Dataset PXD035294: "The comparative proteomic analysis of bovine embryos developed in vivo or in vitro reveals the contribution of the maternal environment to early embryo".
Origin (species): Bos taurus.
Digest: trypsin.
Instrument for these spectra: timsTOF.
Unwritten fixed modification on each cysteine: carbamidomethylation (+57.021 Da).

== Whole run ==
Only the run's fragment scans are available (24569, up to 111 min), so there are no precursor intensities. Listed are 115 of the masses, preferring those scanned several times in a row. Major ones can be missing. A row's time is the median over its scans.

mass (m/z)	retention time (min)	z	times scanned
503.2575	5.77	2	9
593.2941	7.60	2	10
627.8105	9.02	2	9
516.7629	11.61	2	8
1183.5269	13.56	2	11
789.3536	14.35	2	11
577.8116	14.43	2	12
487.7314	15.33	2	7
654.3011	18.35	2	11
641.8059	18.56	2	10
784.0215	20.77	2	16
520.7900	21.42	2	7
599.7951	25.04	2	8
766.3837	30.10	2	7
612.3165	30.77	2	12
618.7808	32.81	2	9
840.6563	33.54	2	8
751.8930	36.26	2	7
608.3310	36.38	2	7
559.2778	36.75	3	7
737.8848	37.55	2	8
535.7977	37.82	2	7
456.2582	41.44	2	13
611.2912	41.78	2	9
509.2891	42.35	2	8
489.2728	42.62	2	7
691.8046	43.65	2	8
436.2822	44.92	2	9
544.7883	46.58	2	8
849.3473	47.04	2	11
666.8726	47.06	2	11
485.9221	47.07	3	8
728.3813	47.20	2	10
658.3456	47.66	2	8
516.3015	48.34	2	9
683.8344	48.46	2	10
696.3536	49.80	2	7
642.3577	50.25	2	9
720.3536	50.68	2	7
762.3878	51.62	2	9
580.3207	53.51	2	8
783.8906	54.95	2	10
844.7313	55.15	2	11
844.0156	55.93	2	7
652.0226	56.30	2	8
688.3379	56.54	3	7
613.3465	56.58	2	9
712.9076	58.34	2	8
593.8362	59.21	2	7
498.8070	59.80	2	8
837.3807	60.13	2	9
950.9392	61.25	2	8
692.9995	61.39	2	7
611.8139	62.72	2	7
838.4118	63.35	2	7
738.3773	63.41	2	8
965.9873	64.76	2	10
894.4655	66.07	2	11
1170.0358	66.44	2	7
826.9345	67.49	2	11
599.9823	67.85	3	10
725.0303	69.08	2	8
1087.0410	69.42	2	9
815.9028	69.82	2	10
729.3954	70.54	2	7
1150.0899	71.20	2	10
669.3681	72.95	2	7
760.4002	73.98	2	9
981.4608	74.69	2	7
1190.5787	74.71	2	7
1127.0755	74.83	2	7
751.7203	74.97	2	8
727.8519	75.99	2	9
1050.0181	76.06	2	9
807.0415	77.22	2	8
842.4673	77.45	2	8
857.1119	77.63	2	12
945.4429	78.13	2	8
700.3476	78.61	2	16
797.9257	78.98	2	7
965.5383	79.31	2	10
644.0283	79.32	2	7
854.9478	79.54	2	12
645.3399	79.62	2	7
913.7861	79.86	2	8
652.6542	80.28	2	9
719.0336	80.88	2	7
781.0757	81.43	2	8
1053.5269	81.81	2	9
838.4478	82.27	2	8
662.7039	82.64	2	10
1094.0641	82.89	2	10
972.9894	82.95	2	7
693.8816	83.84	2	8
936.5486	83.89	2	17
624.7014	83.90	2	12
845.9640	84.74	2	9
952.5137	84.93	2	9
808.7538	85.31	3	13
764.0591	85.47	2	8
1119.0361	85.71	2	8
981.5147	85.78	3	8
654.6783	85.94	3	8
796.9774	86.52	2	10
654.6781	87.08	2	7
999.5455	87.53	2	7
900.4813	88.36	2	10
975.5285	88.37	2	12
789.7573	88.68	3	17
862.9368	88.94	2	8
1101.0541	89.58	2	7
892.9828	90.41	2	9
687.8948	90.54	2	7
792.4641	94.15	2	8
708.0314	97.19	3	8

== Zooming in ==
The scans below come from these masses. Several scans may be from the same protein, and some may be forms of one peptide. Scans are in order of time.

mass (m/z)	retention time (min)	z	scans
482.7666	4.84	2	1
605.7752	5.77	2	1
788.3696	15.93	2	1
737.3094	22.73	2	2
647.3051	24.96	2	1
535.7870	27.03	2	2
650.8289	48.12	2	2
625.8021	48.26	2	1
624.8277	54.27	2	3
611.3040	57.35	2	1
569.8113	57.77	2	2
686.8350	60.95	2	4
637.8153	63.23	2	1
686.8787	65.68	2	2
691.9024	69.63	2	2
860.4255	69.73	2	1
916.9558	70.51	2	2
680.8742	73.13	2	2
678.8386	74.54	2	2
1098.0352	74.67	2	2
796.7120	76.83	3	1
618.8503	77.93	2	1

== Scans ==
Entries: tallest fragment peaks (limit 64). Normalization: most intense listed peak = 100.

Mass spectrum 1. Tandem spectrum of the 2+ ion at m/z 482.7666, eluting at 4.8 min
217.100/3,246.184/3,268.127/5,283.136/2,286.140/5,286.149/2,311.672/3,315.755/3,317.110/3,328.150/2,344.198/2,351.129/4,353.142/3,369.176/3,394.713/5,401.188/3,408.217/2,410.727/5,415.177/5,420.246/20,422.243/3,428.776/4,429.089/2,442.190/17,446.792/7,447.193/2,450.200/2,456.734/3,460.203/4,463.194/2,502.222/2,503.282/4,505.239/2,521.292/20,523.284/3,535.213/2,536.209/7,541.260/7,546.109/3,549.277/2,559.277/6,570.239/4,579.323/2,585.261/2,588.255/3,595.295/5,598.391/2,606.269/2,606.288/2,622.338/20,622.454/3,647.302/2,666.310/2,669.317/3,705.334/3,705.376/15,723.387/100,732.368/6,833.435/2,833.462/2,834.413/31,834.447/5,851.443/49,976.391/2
Hits:
1) IQTTTSSVK	0.99
What each peak is:
* 723.387 = y7
* 851.443 = y8
* 834.413 = y8-NH3
* 420.246 = y4
* 521.292 = y5
* 622.338 = y6
* 705.376 = y7-H2O
* 503.282 = y5-H2O
* 311.672 = y6++
* 246.184 = y2
* 833.435 = y8-H2O

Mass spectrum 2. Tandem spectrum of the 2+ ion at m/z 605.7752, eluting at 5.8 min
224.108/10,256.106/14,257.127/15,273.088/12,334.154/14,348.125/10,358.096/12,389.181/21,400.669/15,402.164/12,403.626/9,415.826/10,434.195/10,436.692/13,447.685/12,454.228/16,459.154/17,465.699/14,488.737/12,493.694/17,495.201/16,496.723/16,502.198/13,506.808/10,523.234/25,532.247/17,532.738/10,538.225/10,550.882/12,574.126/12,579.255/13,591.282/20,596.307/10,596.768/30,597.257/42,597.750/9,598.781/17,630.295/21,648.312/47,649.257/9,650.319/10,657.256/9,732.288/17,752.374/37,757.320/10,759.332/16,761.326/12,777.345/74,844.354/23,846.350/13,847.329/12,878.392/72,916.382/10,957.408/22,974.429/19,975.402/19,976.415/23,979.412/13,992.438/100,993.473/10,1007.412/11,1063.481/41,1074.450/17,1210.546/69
Hits:
1) FANTEGHSYGK	0.99
What each peak is:
* 992.438 = y9
* 777.345 = y7
* 878.392 = y8
* 1210.546 = prec
* 648.312 = y6
* 597.257 = prec-NH3++
* 1063.481 = y10
* 596.768 = prec-H2O++
* 523.234 = y10-H2O++
* 844.354 = b8
* 630.295 = y6-H2O
* 389.181 = y7++
* 591.282 = y5
* 975.402 = y9-NH3
* 974.429 = y9-H2O
* 532.247 = y10++
* 495.201 = b9-H2O++
* 759.332 = y7-H2O
* 496.723 = y9++
* 454.228 = y4
* 1007.412 = b9
* 434.195 = b4
* 757.320 = b7

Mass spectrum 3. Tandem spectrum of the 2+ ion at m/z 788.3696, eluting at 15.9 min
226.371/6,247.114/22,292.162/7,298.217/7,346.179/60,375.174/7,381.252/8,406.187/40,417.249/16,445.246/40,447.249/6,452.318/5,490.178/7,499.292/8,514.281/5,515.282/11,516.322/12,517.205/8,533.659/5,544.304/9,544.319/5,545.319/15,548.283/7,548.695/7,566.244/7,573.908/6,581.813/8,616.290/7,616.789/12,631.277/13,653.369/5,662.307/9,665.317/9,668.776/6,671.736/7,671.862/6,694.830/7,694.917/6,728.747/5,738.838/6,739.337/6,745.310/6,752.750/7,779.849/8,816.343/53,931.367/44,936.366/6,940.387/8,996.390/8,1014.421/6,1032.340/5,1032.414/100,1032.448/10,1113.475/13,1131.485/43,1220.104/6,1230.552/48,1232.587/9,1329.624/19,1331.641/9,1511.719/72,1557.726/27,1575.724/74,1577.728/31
Hits:
1) VM(ox)VVVTDGESHDGSK	0.99
What each peak is:
* 1032.414 = y10
* 1575.724 = prec
* 346.179 = b3
* 816.343 = y8
* 1230.552 = y12
* 931.367 = y9
* 1131.485 = y11
* 445.246 = b4
* 406.187 = y4
* 247.114 = b2
* 1329.624 = y13
* 417.249 = a4
* 1113.475 = y11-H2O
* 516.322 = a5
* 665.317 = y13++
* 779.849 = prec-NH3++
* 566.244 = y11++
* 739.337 = y14++ isotope
* 1014.421 = y10-H2O
* 738.838 = y14++
* 544.319 = b5

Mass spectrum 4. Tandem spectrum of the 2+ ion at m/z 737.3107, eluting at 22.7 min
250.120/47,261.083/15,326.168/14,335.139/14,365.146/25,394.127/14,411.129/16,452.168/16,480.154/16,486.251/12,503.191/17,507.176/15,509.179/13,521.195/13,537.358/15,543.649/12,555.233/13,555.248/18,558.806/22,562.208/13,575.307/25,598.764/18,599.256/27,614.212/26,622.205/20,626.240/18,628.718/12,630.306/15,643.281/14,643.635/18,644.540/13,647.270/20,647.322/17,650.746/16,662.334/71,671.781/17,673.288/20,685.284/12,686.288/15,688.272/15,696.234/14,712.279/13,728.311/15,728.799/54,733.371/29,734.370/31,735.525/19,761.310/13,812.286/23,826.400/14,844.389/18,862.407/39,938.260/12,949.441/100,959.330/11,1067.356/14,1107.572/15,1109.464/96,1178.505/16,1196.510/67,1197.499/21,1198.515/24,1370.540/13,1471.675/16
Hits:
1) NYSCSEASADLEK	0.99
What each peak is:
* 949.441 = y9
* 1109.464 = y10
* 662.334 = y6
* 1196.510 = y11
* 728.799 = prec-NH3++
* 250.120 = a2
* 862.407 = y8
* 733.371 = y7
* 575.307 = y5
* 365.146 = b3
* 812.286 = b7
* 598.764 = y11++
* 555.248 = y10++
* 844.389 = y8-H2O
* 671.781 = y12-NH3++
* 1178.505 = y11-H2O
* 411.129 = internal YSC
* 261.083 = b2-NH3
* 507.176 = b4-H2O
* 728.311 = prec-H2O++
* 1067.356 = b10-H2O
* 486.251 = y4-H2O

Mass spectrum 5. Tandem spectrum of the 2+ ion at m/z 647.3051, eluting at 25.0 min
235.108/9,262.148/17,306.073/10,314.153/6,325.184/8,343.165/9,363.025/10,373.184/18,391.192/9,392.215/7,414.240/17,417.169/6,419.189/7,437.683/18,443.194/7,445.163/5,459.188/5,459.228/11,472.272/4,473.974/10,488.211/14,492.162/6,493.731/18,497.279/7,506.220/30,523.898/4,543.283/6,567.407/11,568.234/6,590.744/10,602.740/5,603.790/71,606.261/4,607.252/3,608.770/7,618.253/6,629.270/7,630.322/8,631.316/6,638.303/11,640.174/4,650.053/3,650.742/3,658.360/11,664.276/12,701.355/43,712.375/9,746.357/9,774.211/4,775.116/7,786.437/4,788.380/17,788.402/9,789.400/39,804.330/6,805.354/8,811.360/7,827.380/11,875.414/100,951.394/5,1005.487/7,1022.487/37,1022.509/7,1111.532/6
Hits:
1) SPSFSSASEAAPR	0.99
What each peak is:
* 875.414 = y9
* 603.790 = y12++
* 701.355 = y7
* 1022.487 = y10
* 506.220 = b5
* 414.240 = y4
* 788.380 = y8
* 488.211 = b5-H2O
* 664.276 = b7
* 638.303 = prec-H2O++
* 391.192 = a4
* 630.322 = y6
* 419.189 = b4
* 543.283 = y5
* 951.394 = b10

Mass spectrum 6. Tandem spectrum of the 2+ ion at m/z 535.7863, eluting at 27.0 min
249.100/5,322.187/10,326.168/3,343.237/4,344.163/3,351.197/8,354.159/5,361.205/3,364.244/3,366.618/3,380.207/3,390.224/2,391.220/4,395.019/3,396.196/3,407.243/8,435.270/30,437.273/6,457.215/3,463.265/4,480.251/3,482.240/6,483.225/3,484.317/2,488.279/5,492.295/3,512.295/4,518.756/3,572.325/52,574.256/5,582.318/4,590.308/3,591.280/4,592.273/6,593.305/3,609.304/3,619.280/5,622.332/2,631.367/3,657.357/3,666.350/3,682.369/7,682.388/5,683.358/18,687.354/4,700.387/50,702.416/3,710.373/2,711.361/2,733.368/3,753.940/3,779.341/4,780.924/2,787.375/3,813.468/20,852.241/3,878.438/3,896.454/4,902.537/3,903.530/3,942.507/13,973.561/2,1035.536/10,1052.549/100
Hits:
1) QEIQHLFR	0.99
What each peak is:
* 572.325 = y4
* 700.387 = y5
* 435.270 = y3
* 813.468 = y6
* 683.358 = y5-NH3
* 942.507 = y7
* 322.187 = y2
* 407.243 = y6++
* 619.280 = b5-NH3
* 354.159 = b3-NH3
* 896.454 = b7
* 878.438 = b7-H2O

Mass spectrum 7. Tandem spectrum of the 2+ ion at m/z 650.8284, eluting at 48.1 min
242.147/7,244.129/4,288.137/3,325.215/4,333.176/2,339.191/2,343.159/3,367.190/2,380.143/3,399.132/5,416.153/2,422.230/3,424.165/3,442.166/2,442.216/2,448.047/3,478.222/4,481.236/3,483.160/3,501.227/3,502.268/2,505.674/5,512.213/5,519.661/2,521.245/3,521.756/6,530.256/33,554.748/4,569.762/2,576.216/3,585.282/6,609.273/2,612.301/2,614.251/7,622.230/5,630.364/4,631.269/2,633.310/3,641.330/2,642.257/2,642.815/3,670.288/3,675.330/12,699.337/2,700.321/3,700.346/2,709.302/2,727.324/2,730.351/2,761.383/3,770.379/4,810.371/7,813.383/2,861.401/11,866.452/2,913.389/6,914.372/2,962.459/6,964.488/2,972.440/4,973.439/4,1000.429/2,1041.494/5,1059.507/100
Hits:
1) LQPTWNDLADK	0.99
What each peak is:
* 1059.507 = y9
* 530.256 = y9++
* 675.330 = y6
* 861.401 = y7
* 242.147 = b2
* 614.251 = internal PTWND
* 585.282 = y10-H2O++
* 962.459 = y8
* 1041.494 = y9-H2O
* 244.129 = y2-H2O
* 521.245 = y9-H2O++
* 343.159 = internal NDL
* 333.176 = y3
* 416.153 = internal WND

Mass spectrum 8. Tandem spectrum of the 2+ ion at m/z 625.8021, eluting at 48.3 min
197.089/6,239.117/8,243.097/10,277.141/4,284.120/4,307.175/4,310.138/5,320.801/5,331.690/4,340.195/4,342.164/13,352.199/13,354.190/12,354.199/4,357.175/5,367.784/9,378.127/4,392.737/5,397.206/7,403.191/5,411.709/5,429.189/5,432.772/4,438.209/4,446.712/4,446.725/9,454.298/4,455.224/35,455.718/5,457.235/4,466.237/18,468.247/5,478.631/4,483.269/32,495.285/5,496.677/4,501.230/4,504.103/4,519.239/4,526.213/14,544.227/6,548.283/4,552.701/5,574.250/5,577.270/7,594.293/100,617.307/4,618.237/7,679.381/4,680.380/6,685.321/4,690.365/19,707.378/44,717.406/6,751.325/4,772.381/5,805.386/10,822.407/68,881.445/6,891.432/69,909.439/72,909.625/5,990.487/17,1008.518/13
Hits: not identified

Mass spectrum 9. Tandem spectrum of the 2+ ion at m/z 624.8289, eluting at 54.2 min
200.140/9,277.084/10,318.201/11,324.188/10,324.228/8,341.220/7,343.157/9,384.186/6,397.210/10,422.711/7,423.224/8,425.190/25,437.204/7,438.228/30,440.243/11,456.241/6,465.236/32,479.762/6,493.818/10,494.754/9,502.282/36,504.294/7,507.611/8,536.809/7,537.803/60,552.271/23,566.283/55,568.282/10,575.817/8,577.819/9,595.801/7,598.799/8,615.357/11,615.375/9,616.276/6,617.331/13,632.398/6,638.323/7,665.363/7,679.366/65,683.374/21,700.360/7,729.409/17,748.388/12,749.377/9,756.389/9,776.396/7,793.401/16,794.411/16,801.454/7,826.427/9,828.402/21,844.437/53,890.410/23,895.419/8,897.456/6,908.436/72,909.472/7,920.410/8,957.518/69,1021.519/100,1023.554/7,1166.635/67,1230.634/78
Hits:
1) NLDNLIQQYK	0.95
What each peak is:
* 1021.519 = y8
* 679.366 = y5
* 566.283 = y4
* 438.228 = y3
* 552.271 = b5-H2O
* 683.374 = b6
* 793.401 = b7-H2O
* 794.411 = b7-H2O isotope
* 343.157 = b3
* 200.140 = a2
* 665.363 = b6-H2O
* 456.241 = internal LDNL

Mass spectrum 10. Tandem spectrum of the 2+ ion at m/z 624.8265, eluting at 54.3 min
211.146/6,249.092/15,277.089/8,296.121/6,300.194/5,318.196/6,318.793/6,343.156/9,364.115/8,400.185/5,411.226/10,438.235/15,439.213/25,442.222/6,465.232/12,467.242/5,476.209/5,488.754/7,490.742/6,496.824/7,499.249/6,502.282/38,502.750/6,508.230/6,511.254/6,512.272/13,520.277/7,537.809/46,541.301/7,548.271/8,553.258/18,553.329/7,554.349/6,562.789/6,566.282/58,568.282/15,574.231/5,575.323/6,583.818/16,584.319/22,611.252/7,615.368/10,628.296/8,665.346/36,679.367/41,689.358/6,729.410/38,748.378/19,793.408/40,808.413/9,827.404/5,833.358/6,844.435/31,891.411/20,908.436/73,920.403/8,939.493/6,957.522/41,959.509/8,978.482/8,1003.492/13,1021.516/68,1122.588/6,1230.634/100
Same precursor as scan 9 and at about the same time. Recurring here: that scan's b3, y3, y4, y5 and y8.
Hits:
1) NLDNLIQQYK	0.95
What each peak is:
* 1021.516 = y8
* 566.282 = y4
* 679.367 = y5
* 793.408 = b7-H2O
* 665.346 = b6-H2O
* 553.258 = b5-NH3
* 438.235 = y3
* 1003.492 = y8-H2O
* 343.156 = b3
* 548.271 = y4-H2O
* 502.750 = y8-NH3++
* 511.254 = y8++

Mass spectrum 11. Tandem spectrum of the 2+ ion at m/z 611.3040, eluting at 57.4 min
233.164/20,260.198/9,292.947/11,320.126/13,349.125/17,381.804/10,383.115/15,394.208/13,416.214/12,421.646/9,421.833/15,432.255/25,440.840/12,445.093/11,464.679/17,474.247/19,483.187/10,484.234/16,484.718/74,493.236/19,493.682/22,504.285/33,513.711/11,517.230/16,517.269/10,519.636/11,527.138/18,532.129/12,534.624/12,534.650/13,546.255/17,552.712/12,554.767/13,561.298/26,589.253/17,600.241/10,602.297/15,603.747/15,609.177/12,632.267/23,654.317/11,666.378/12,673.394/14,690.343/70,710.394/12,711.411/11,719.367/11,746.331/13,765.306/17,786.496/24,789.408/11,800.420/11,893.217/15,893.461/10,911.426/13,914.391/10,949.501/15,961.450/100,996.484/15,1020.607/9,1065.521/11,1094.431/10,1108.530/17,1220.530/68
Hits:
1) LFGDVEESLGR	0.99
What each peak is:
* 961.450 = y9
* 690.343 = y6
* 561.298 = y5
* 432.255 = y4
* 233.164 = a2
* 546.255 = y10-NH3++
* 1108.530 = y10
* 602.297 = prec-H2O++
* 554.767 = y10++
* 789.408 = y7

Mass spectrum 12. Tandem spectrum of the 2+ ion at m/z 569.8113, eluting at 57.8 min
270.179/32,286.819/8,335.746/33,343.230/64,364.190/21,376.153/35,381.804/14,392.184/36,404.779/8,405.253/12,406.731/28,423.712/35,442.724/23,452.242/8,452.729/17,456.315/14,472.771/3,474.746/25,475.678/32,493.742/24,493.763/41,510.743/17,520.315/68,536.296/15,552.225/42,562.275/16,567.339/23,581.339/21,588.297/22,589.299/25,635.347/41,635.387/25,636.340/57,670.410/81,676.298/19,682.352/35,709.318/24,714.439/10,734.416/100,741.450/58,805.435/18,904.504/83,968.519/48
Hits:
1) AVYAVDLM(ox)LK	0.99
What each peak is:
* 734.416 = y6
* 520.315 = y4
* 741.450 = y7-CH4SO
* 968.519 = y8
* 635.347 = y5
* 376.153 = internal DLM(ox)

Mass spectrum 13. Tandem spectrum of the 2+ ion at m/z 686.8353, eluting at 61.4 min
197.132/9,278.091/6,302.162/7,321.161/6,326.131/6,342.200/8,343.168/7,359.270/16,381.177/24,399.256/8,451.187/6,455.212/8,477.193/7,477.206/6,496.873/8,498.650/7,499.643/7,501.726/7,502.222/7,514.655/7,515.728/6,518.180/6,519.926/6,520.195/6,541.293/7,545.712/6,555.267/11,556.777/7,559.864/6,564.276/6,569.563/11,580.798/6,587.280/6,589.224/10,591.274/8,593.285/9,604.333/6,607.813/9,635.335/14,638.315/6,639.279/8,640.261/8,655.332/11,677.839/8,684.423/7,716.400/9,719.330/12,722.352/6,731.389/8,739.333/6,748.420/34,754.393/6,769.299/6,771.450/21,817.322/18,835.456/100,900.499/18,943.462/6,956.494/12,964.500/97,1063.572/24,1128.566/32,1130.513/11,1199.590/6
Hits:
1) SSAYESLM(ox)EIVK	0.99
What each peak is:
* 835.456 = y7
* 964.500 = y8
* 748.420 = y6
* 900.499 = y8-CH4SO
* 359.270 = y3
* 635.335 = y5
* 555.267 = y9-H2O++
* 731.389 = y6-NH3
* 677.839 = prec-H2O++
* 342.200 = internal EIV
* 684.423 = y6-CH4SO
* 520.195 = b5-H2O
* 564.276 = y9++

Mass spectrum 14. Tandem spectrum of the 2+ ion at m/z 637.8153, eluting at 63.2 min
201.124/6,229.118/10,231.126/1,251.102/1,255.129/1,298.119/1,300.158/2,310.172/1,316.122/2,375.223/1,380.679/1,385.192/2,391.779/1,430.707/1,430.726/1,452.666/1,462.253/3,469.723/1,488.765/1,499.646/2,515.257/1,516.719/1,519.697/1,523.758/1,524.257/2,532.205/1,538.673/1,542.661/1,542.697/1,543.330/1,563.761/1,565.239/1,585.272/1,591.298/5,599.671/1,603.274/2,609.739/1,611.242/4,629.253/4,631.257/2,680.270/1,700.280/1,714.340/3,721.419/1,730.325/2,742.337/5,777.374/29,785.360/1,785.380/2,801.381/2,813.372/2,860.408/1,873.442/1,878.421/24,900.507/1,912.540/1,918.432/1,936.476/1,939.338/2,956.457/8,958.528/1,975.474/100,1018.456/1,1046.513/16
Hits:
1) DLAPTWEDLSK	0.99
What each peak is:
* 975.474 = y8
* 777.374 = y6
* 878.421 = y7
* 1046.513 = y9
* 229.118 = b2
* 201.124 = a2
* 742.337 = internal PTWEDL
* 591.298 = y5
* 629.253 = internal PTWED
* 462.253 = y4
* 813.372 = b7
* 785.380 = a7
* 300.158 = b3
* 523.758 = y9++
* 860.408 = y7-H2O
* 380.679 = y6-NH3++
* 430.707 = y7-H2O++
* 532.205 = internal TWED

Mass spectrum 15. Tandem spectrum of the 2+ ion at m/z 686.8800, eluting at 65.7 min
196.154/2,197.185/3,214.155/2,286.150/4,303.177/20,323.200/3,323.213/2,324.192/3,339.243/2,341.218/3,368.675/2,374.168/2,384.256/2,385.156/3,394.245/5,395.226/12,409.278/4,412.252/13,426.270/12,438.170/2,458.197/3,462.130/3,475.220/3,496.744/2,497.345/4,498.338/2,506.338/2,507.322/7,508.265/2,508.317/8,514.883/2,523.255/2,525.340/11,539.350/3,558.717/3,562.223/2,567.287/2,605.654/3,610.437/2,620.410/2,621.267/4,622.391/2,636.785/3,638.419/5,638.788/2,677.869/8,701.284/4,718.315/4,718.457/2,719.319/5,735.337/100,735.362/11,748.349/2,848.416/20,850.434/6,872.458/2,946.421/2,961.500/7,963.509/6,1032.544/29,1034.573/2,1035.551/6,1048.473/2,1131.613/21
Hits:
1) QLVALIPYGDQR	0.99
What each peak is:
* 735.337 = y6
* 1032.544 = y9
* 1131.613 = y10
* 848.416 = y7
* 303.177 = y2
* 412.252 = b4
* 395.226 = b4-NH3
* 525.340 = b5
* 508.317 = b5-NH3
* 677.869 = prec-H2O++
* 507.322 = b5-H2O
* 961.500 = y8
* 394.245 = b4-H2O
* 638.419 = b6
* 621.267 = y5-NH3
* 497.345 = a5
* 718.315 = y6-NH3
* 286.150 = y2-NH3
* 324.192 = b3-NH3
* 458.197 = y4-NH3
* 341.218 = b3
* 475.220 = y4
* 508.265 = y9-NH3++
* 718.457 = b7-NH3
* 214.155 = a2
* 323.213 = b3-H2O
* 384.256 = a4
* 620.410 = b6-H2O

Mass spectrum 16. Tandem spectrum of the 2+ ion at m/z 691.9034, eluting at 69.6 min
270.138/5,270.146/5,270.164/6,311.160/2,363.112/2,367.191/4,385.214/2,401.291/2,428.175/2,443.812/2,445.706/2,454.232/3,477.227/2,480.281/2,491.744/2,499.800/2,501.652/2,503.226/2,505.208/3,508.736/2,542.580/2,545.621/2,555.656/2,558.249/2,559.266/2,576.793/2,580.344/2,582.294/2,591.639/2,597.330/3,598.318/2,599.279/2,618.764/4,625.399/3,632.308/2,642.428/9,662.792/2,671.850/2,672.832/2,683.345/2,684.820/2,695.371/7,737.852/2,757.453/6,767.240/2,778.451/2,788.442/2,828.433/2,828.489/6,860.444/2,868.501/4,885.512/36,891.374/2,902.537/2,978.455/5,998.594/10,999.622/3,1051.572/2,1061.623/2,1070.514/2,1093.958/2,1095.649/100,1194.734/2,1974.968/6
Hits:
1) STVPLGADQILLR	0.99
What each peak is:
* 1095.649 = y10
* 885.512 = y8
* 998.594 = y9
* 642.428 = y5
* 757.453 = y6
* 828.489 = y7
* 270.146 = b3-H2O
* 367.191 = b4-H2O
* 625.399 = y5-NH3
* 499.800 = y9++
* 480.281 = b5-H2O
* 401.291 = y3

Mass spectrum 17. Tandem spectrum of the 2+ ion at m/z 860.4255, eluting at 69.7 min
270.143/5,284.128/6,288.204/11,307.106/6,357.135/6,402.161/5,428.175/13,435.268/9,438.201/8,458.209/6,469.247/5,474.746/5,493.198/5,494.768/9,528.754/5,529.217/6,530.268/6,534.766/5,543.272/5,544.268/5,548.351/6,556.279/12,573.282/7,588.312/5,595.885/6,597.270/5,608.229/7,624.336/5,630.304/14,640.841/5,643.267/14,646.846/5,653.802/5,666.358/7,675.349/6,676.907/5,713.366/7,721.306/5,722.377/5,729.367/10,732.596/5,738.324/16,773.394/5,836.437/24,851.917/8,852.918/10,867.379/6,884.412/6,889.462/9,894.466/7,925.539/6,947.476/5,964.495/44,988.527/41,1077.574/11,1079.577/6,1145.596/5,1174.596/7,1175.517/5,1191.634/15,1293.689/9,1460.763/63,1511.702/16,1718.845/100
Hits:
1) GSDPATNIQQCLFLR	0.99
What each peak is:
* 1460.763 = y12
* 964.495 = y7
* 836.437 = y6
* 738.324 = b8-H2O
* 1191.634 = y9
* 643.267 = b7
* 428.175 = b5
* 288.204 = y2
* 1077.574 = y8
* 435.268 = y3
* 851.917 = prec-NH3++
* 1174.596 = y9-NH3
* 548.351 = y4
* 884.412 = b9
* 867.379 = b9-NH3
* 357.135 = b4
* 529.217 = b6
* 722.377 = y12-NH3++
* 646.846 = y10++
* 270.143 = internal PAT
* 947.476 = y7-NH3

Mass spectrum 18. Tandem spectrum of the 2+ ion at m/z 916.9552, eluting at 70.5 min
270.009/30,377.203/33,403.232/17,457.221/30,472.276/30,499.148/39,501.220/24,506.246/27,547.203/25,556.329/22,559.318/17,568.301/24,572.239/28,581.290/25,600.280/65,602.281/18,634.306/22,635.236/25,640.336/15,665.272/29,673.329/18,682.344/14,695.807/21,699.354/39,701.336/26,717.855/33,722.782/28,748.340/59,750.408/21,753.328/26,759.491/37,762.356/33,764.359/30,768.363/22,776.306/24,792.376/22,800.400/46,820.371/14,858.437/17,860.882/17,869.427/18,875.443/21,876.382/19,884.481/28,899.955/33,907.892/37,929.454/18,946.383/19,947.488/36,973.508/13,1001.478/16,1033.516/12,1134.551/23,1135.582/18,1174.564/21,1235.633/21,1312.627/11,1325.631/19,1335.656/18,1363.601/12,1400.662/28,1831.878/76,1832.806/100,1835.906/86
Hits:
1) ELEEVVTSALQQETEK	0.98
What each peak is:
* 600.280 = b5
* 800.400 = b7
* 699.354 = b6
* 377.203 = y3
* 762.356 = y6
* 506.246 = y4
* 501.220 = b4
* 1134.551 = y10
* 634.306 = y5
* 875.443 = y7
* 869.427 = b8-H2O
* 929.454 = y8-NH3
* 858.437 = y7-NH3
* 1033.516 = y9

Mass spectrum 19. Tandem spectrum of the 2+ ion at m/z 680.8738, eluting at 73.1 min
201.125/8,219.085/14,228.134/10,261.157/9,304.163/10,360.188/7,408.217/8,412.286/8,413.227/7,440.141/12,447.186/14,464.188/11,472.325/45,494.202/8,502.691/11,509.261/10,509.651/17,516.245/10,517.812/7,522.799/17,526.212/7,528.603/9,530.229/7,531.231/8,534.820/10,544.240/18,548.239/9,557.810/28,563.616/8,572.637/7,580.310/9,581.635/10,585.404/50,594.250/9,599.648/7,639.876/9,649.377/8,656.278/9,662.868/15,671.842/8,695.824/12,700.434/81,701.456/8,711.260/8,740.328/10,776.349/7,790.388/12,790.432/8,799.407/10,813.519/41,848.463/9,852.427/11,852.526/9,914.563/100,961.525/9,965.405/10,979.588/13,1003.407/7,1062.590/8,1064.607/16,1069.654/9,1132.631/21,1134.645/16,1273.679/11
Hits:
1) VEAM(ox)TLDLALLR	0.99
What each peak is:
* 914.563 = y8
* 700.434 = y6
* 585.404 = y5
* 472.325 = y4
* 813.519 = y7
* 557.810 = y10-H2O++
* 1132.631 = y10
* 522.799 = y9-NH3++
* 447.186 = b4
* 548.239 = b5
* 201.125 = a2
* 530.229 = b5-H2O
* 776.349 = b7

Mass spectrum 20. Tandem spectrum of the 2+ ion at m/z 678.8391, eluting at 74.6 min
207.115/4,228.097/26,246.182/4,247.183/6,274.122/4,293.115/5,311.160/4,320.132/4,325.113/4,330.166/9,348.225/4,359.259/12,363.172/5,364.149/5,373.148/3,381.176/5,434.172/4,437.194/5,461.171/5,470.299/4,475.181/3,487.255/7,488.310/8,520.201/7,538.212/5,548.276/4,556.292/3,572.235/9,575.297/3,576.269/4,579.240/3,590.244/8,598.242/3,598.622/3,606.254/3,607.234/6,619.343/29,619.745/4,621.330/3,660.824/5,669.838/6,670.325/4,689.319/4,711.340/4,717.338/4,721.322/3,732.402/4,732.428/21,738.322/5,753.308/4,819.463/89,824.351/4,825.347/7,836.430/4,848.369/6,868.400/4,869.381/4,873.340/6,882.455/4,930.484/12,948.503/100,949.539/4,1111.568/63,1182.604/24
Relative to scan 13, this peptide measures about 15.99 Da lighter. Shifted by that mass, divided by the ion's charge: that scan's y5 to 619.343, y6 to 732.428, y7 to 819.463, y8 to 948.503, y9++ to 556.292.
Hits:
1) SSAYESLMEIVK	0.99
What each peak is:
* 948.503 = y8
* 819.463 = y7
* 1111.568 = y9
* 619.343 = y5
* 228.097 = b3-H2O
* 1182.604 = y10
* 732.428 = y6
* 930.484 = y8-H2O
* 359.259 = y3
* 330.166 = internal ESL
* 488.310 = y4
* 520.201 = b5-H2O
* 487.255 = internal LMEI
* 607.234 = b6-H2O
* 669.838 = prec-H2O++
* 538.212 = b5
* 738.322 = b7
* 293.115 = internal YE
* 364.149 = internal AYE
* 246.182 = y2
* 470.299 = y4-H2O
* 670.325 = prec-NH3++
* 869.381 = b8
* 556.292 = y9++

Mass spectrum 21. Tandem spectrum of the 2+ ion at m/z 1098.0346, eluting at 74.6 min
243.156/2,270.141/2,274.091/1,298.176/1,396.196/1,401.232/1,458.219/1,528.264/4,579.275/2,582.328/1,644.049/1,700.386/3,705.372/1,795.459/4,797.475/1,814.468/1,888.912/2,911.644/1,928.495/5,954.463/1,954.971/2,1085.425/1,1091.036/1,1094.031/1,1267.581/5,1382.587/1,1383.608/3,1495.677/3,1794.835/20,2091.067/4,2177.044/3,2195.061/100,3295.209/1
Hits:
1) LSSLPTTLDPAEYDISSETR	0.90
What each peak is:
* 2195.061 = prec
* 1794.835 = y16
* 928.495 = b9
* 1267.581 = y11
* 528.264 = internal PTTLD
* 795.459 = b8-H2O
* 700.386 = b7
* 1495.677 = y13
* 888.912 = y16-H2O++
* 579.275 = y5
* 954.971 = y17++ isotope
* 270.141 = b3-H2O
* 954.463 = y17++
* 401.232 = b4
* 1382.587 = y12
* 298.176 = internal SLP

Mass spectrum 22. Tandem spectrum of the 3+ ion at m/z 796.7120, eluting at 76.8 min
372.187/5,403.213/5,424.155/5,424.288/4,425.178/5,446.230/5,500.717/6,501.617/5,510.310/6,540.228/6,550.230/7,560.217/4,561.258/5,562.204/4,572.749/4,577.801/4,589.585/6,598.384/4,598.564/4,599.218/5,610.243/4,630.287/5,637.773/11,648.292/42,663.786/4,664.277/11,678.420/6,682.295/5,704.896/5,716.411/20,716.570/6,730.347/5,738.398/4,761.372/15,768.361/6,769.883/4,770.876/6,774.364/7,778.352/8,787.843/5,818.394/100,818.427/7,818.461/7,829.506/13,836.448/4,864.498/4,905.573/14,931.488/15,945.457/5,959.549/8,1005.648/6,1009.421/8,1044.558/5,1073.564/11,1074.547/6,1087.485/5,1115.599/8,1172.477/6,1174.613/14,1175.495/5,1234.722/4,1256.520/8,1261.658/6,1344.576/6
Hits:
1) (ac)-AGSTTEHAPDYTAILGISDEAAR	0.90
What each peak is:
* 818.394 = y8
* 648.292 = y6
* 761.372 = y7
* 931.488 = y9
* 1115.599 = y11
* 1009.421 = b10
* 1172.477 = b11
* 1344.576 = b13
* 372.187 = y7-H2O++
* 630.287 = y6-H2O
* 1044.558 = y10
* 446.230 = y4
* 561.258 = y5
* 663.786 = b13-H2O++

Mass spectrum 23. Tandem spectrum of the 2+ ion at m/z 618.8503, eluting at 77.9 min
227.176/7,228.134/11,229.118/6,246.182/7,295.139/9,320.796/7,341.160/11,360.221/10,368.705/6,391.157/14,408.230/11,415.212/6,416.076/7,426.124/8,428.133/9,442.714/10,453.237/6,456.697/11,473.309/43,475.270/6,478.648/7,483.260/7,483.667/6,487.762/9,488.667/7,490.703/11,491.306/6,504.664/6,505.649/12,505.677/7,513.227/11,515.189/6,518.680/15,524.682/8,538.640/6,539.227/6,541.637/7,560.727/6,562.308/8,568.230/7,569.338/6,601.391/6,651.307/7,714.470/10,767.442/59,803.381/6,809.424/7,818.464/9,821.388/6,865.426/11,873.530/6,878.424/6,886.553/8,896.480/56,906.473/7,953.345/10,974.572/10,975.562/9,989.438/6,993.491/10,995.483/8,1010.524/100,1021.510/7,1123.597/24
Hits:
1) LLNEFFLNVK	0.99
What each peak is:
* 1010.524 = y8
* 767.442 = y6
* 896.480 = y7
* 473.309 = y4
* 1123.597 = y9
* 391.157 = internal NEF
* 228.134 = internal LN
* 360.221 = y3
* 993.491 = y8-NH3
* 562.308 = y9++
* 227.176 = b2
* 246.182 = y2
* 453.237 = b4-NH3

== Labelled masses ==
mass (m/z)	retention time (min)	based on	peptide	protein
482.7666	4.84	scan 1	IQTTTSSVK	POR
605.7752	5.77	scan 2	FANTEGHSYGK	CARS1
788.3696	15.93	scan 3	VM(ox)VVVTDGESHDGSK	ITGA2
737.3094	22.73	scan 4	NYSCSEASADLEK	RARS1
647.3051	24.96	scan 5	SPSFSSASEAAPR	TRAPPC12
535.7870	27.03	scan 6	QEIQHLFR	RPN2
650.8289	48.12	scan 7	LQPTWNDLADK	TXNDC5
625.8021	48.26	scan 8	unassigned	-
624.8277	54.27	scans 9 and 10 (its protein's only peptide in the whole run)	NLDNLIQQYK	DOP1A (rests on one peptide)
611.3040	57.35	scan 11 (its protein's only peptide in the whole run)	LFGDVEESLGR	COG8 (rests on one peptide)
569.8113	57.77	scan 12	AVYAVDLM(ox)LK	TTLL12
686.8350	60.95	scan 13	SSAYESLM(ox)EIVK	KPNB1
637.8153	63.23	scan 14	DLAPTWEDLSK	TXNDC5
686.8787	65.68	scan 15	QLVALIPYGDQR	TMEM106A
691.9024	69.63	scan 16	STVPLGADQILLR	ATP8A1
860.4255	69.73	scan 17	GSDPATNIQQCLFLR	TRIM32
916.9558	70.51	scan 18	ELEEVVTSALQQETEK	MACF1
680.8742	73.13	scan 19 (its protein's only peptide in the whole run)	VEAM(ox)TLDLALLR	WWOX (rests on one peptide)
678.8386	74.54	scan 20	SSAYESLMEIVK	KPNB1
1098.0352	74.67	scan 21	LSSLPTTLDPAEYDISSETR	NDUFB4
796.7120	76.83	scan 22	(ac)-AGSTTEHAPDYTAILGISDEAAR	CARS1
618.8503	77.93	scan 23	LLNEFFLNVK	CARS1

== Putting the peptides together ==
- Scans 2, 22 and 23: 3 peptides of Cysteine--tRNA ligase, cytoplasmic (CARS1, A0AAF6DLF4). These scans cover residues 2-24, 370-380 and 553-562 of its 843 residues.
- Scans 7 and 14: 2 peptides of Thioredoxin domain-containing protein 5 (TXNDC5, A0A3Q1LUG9). These scans cover residues 100-110 and 360-370 of its 437 residues.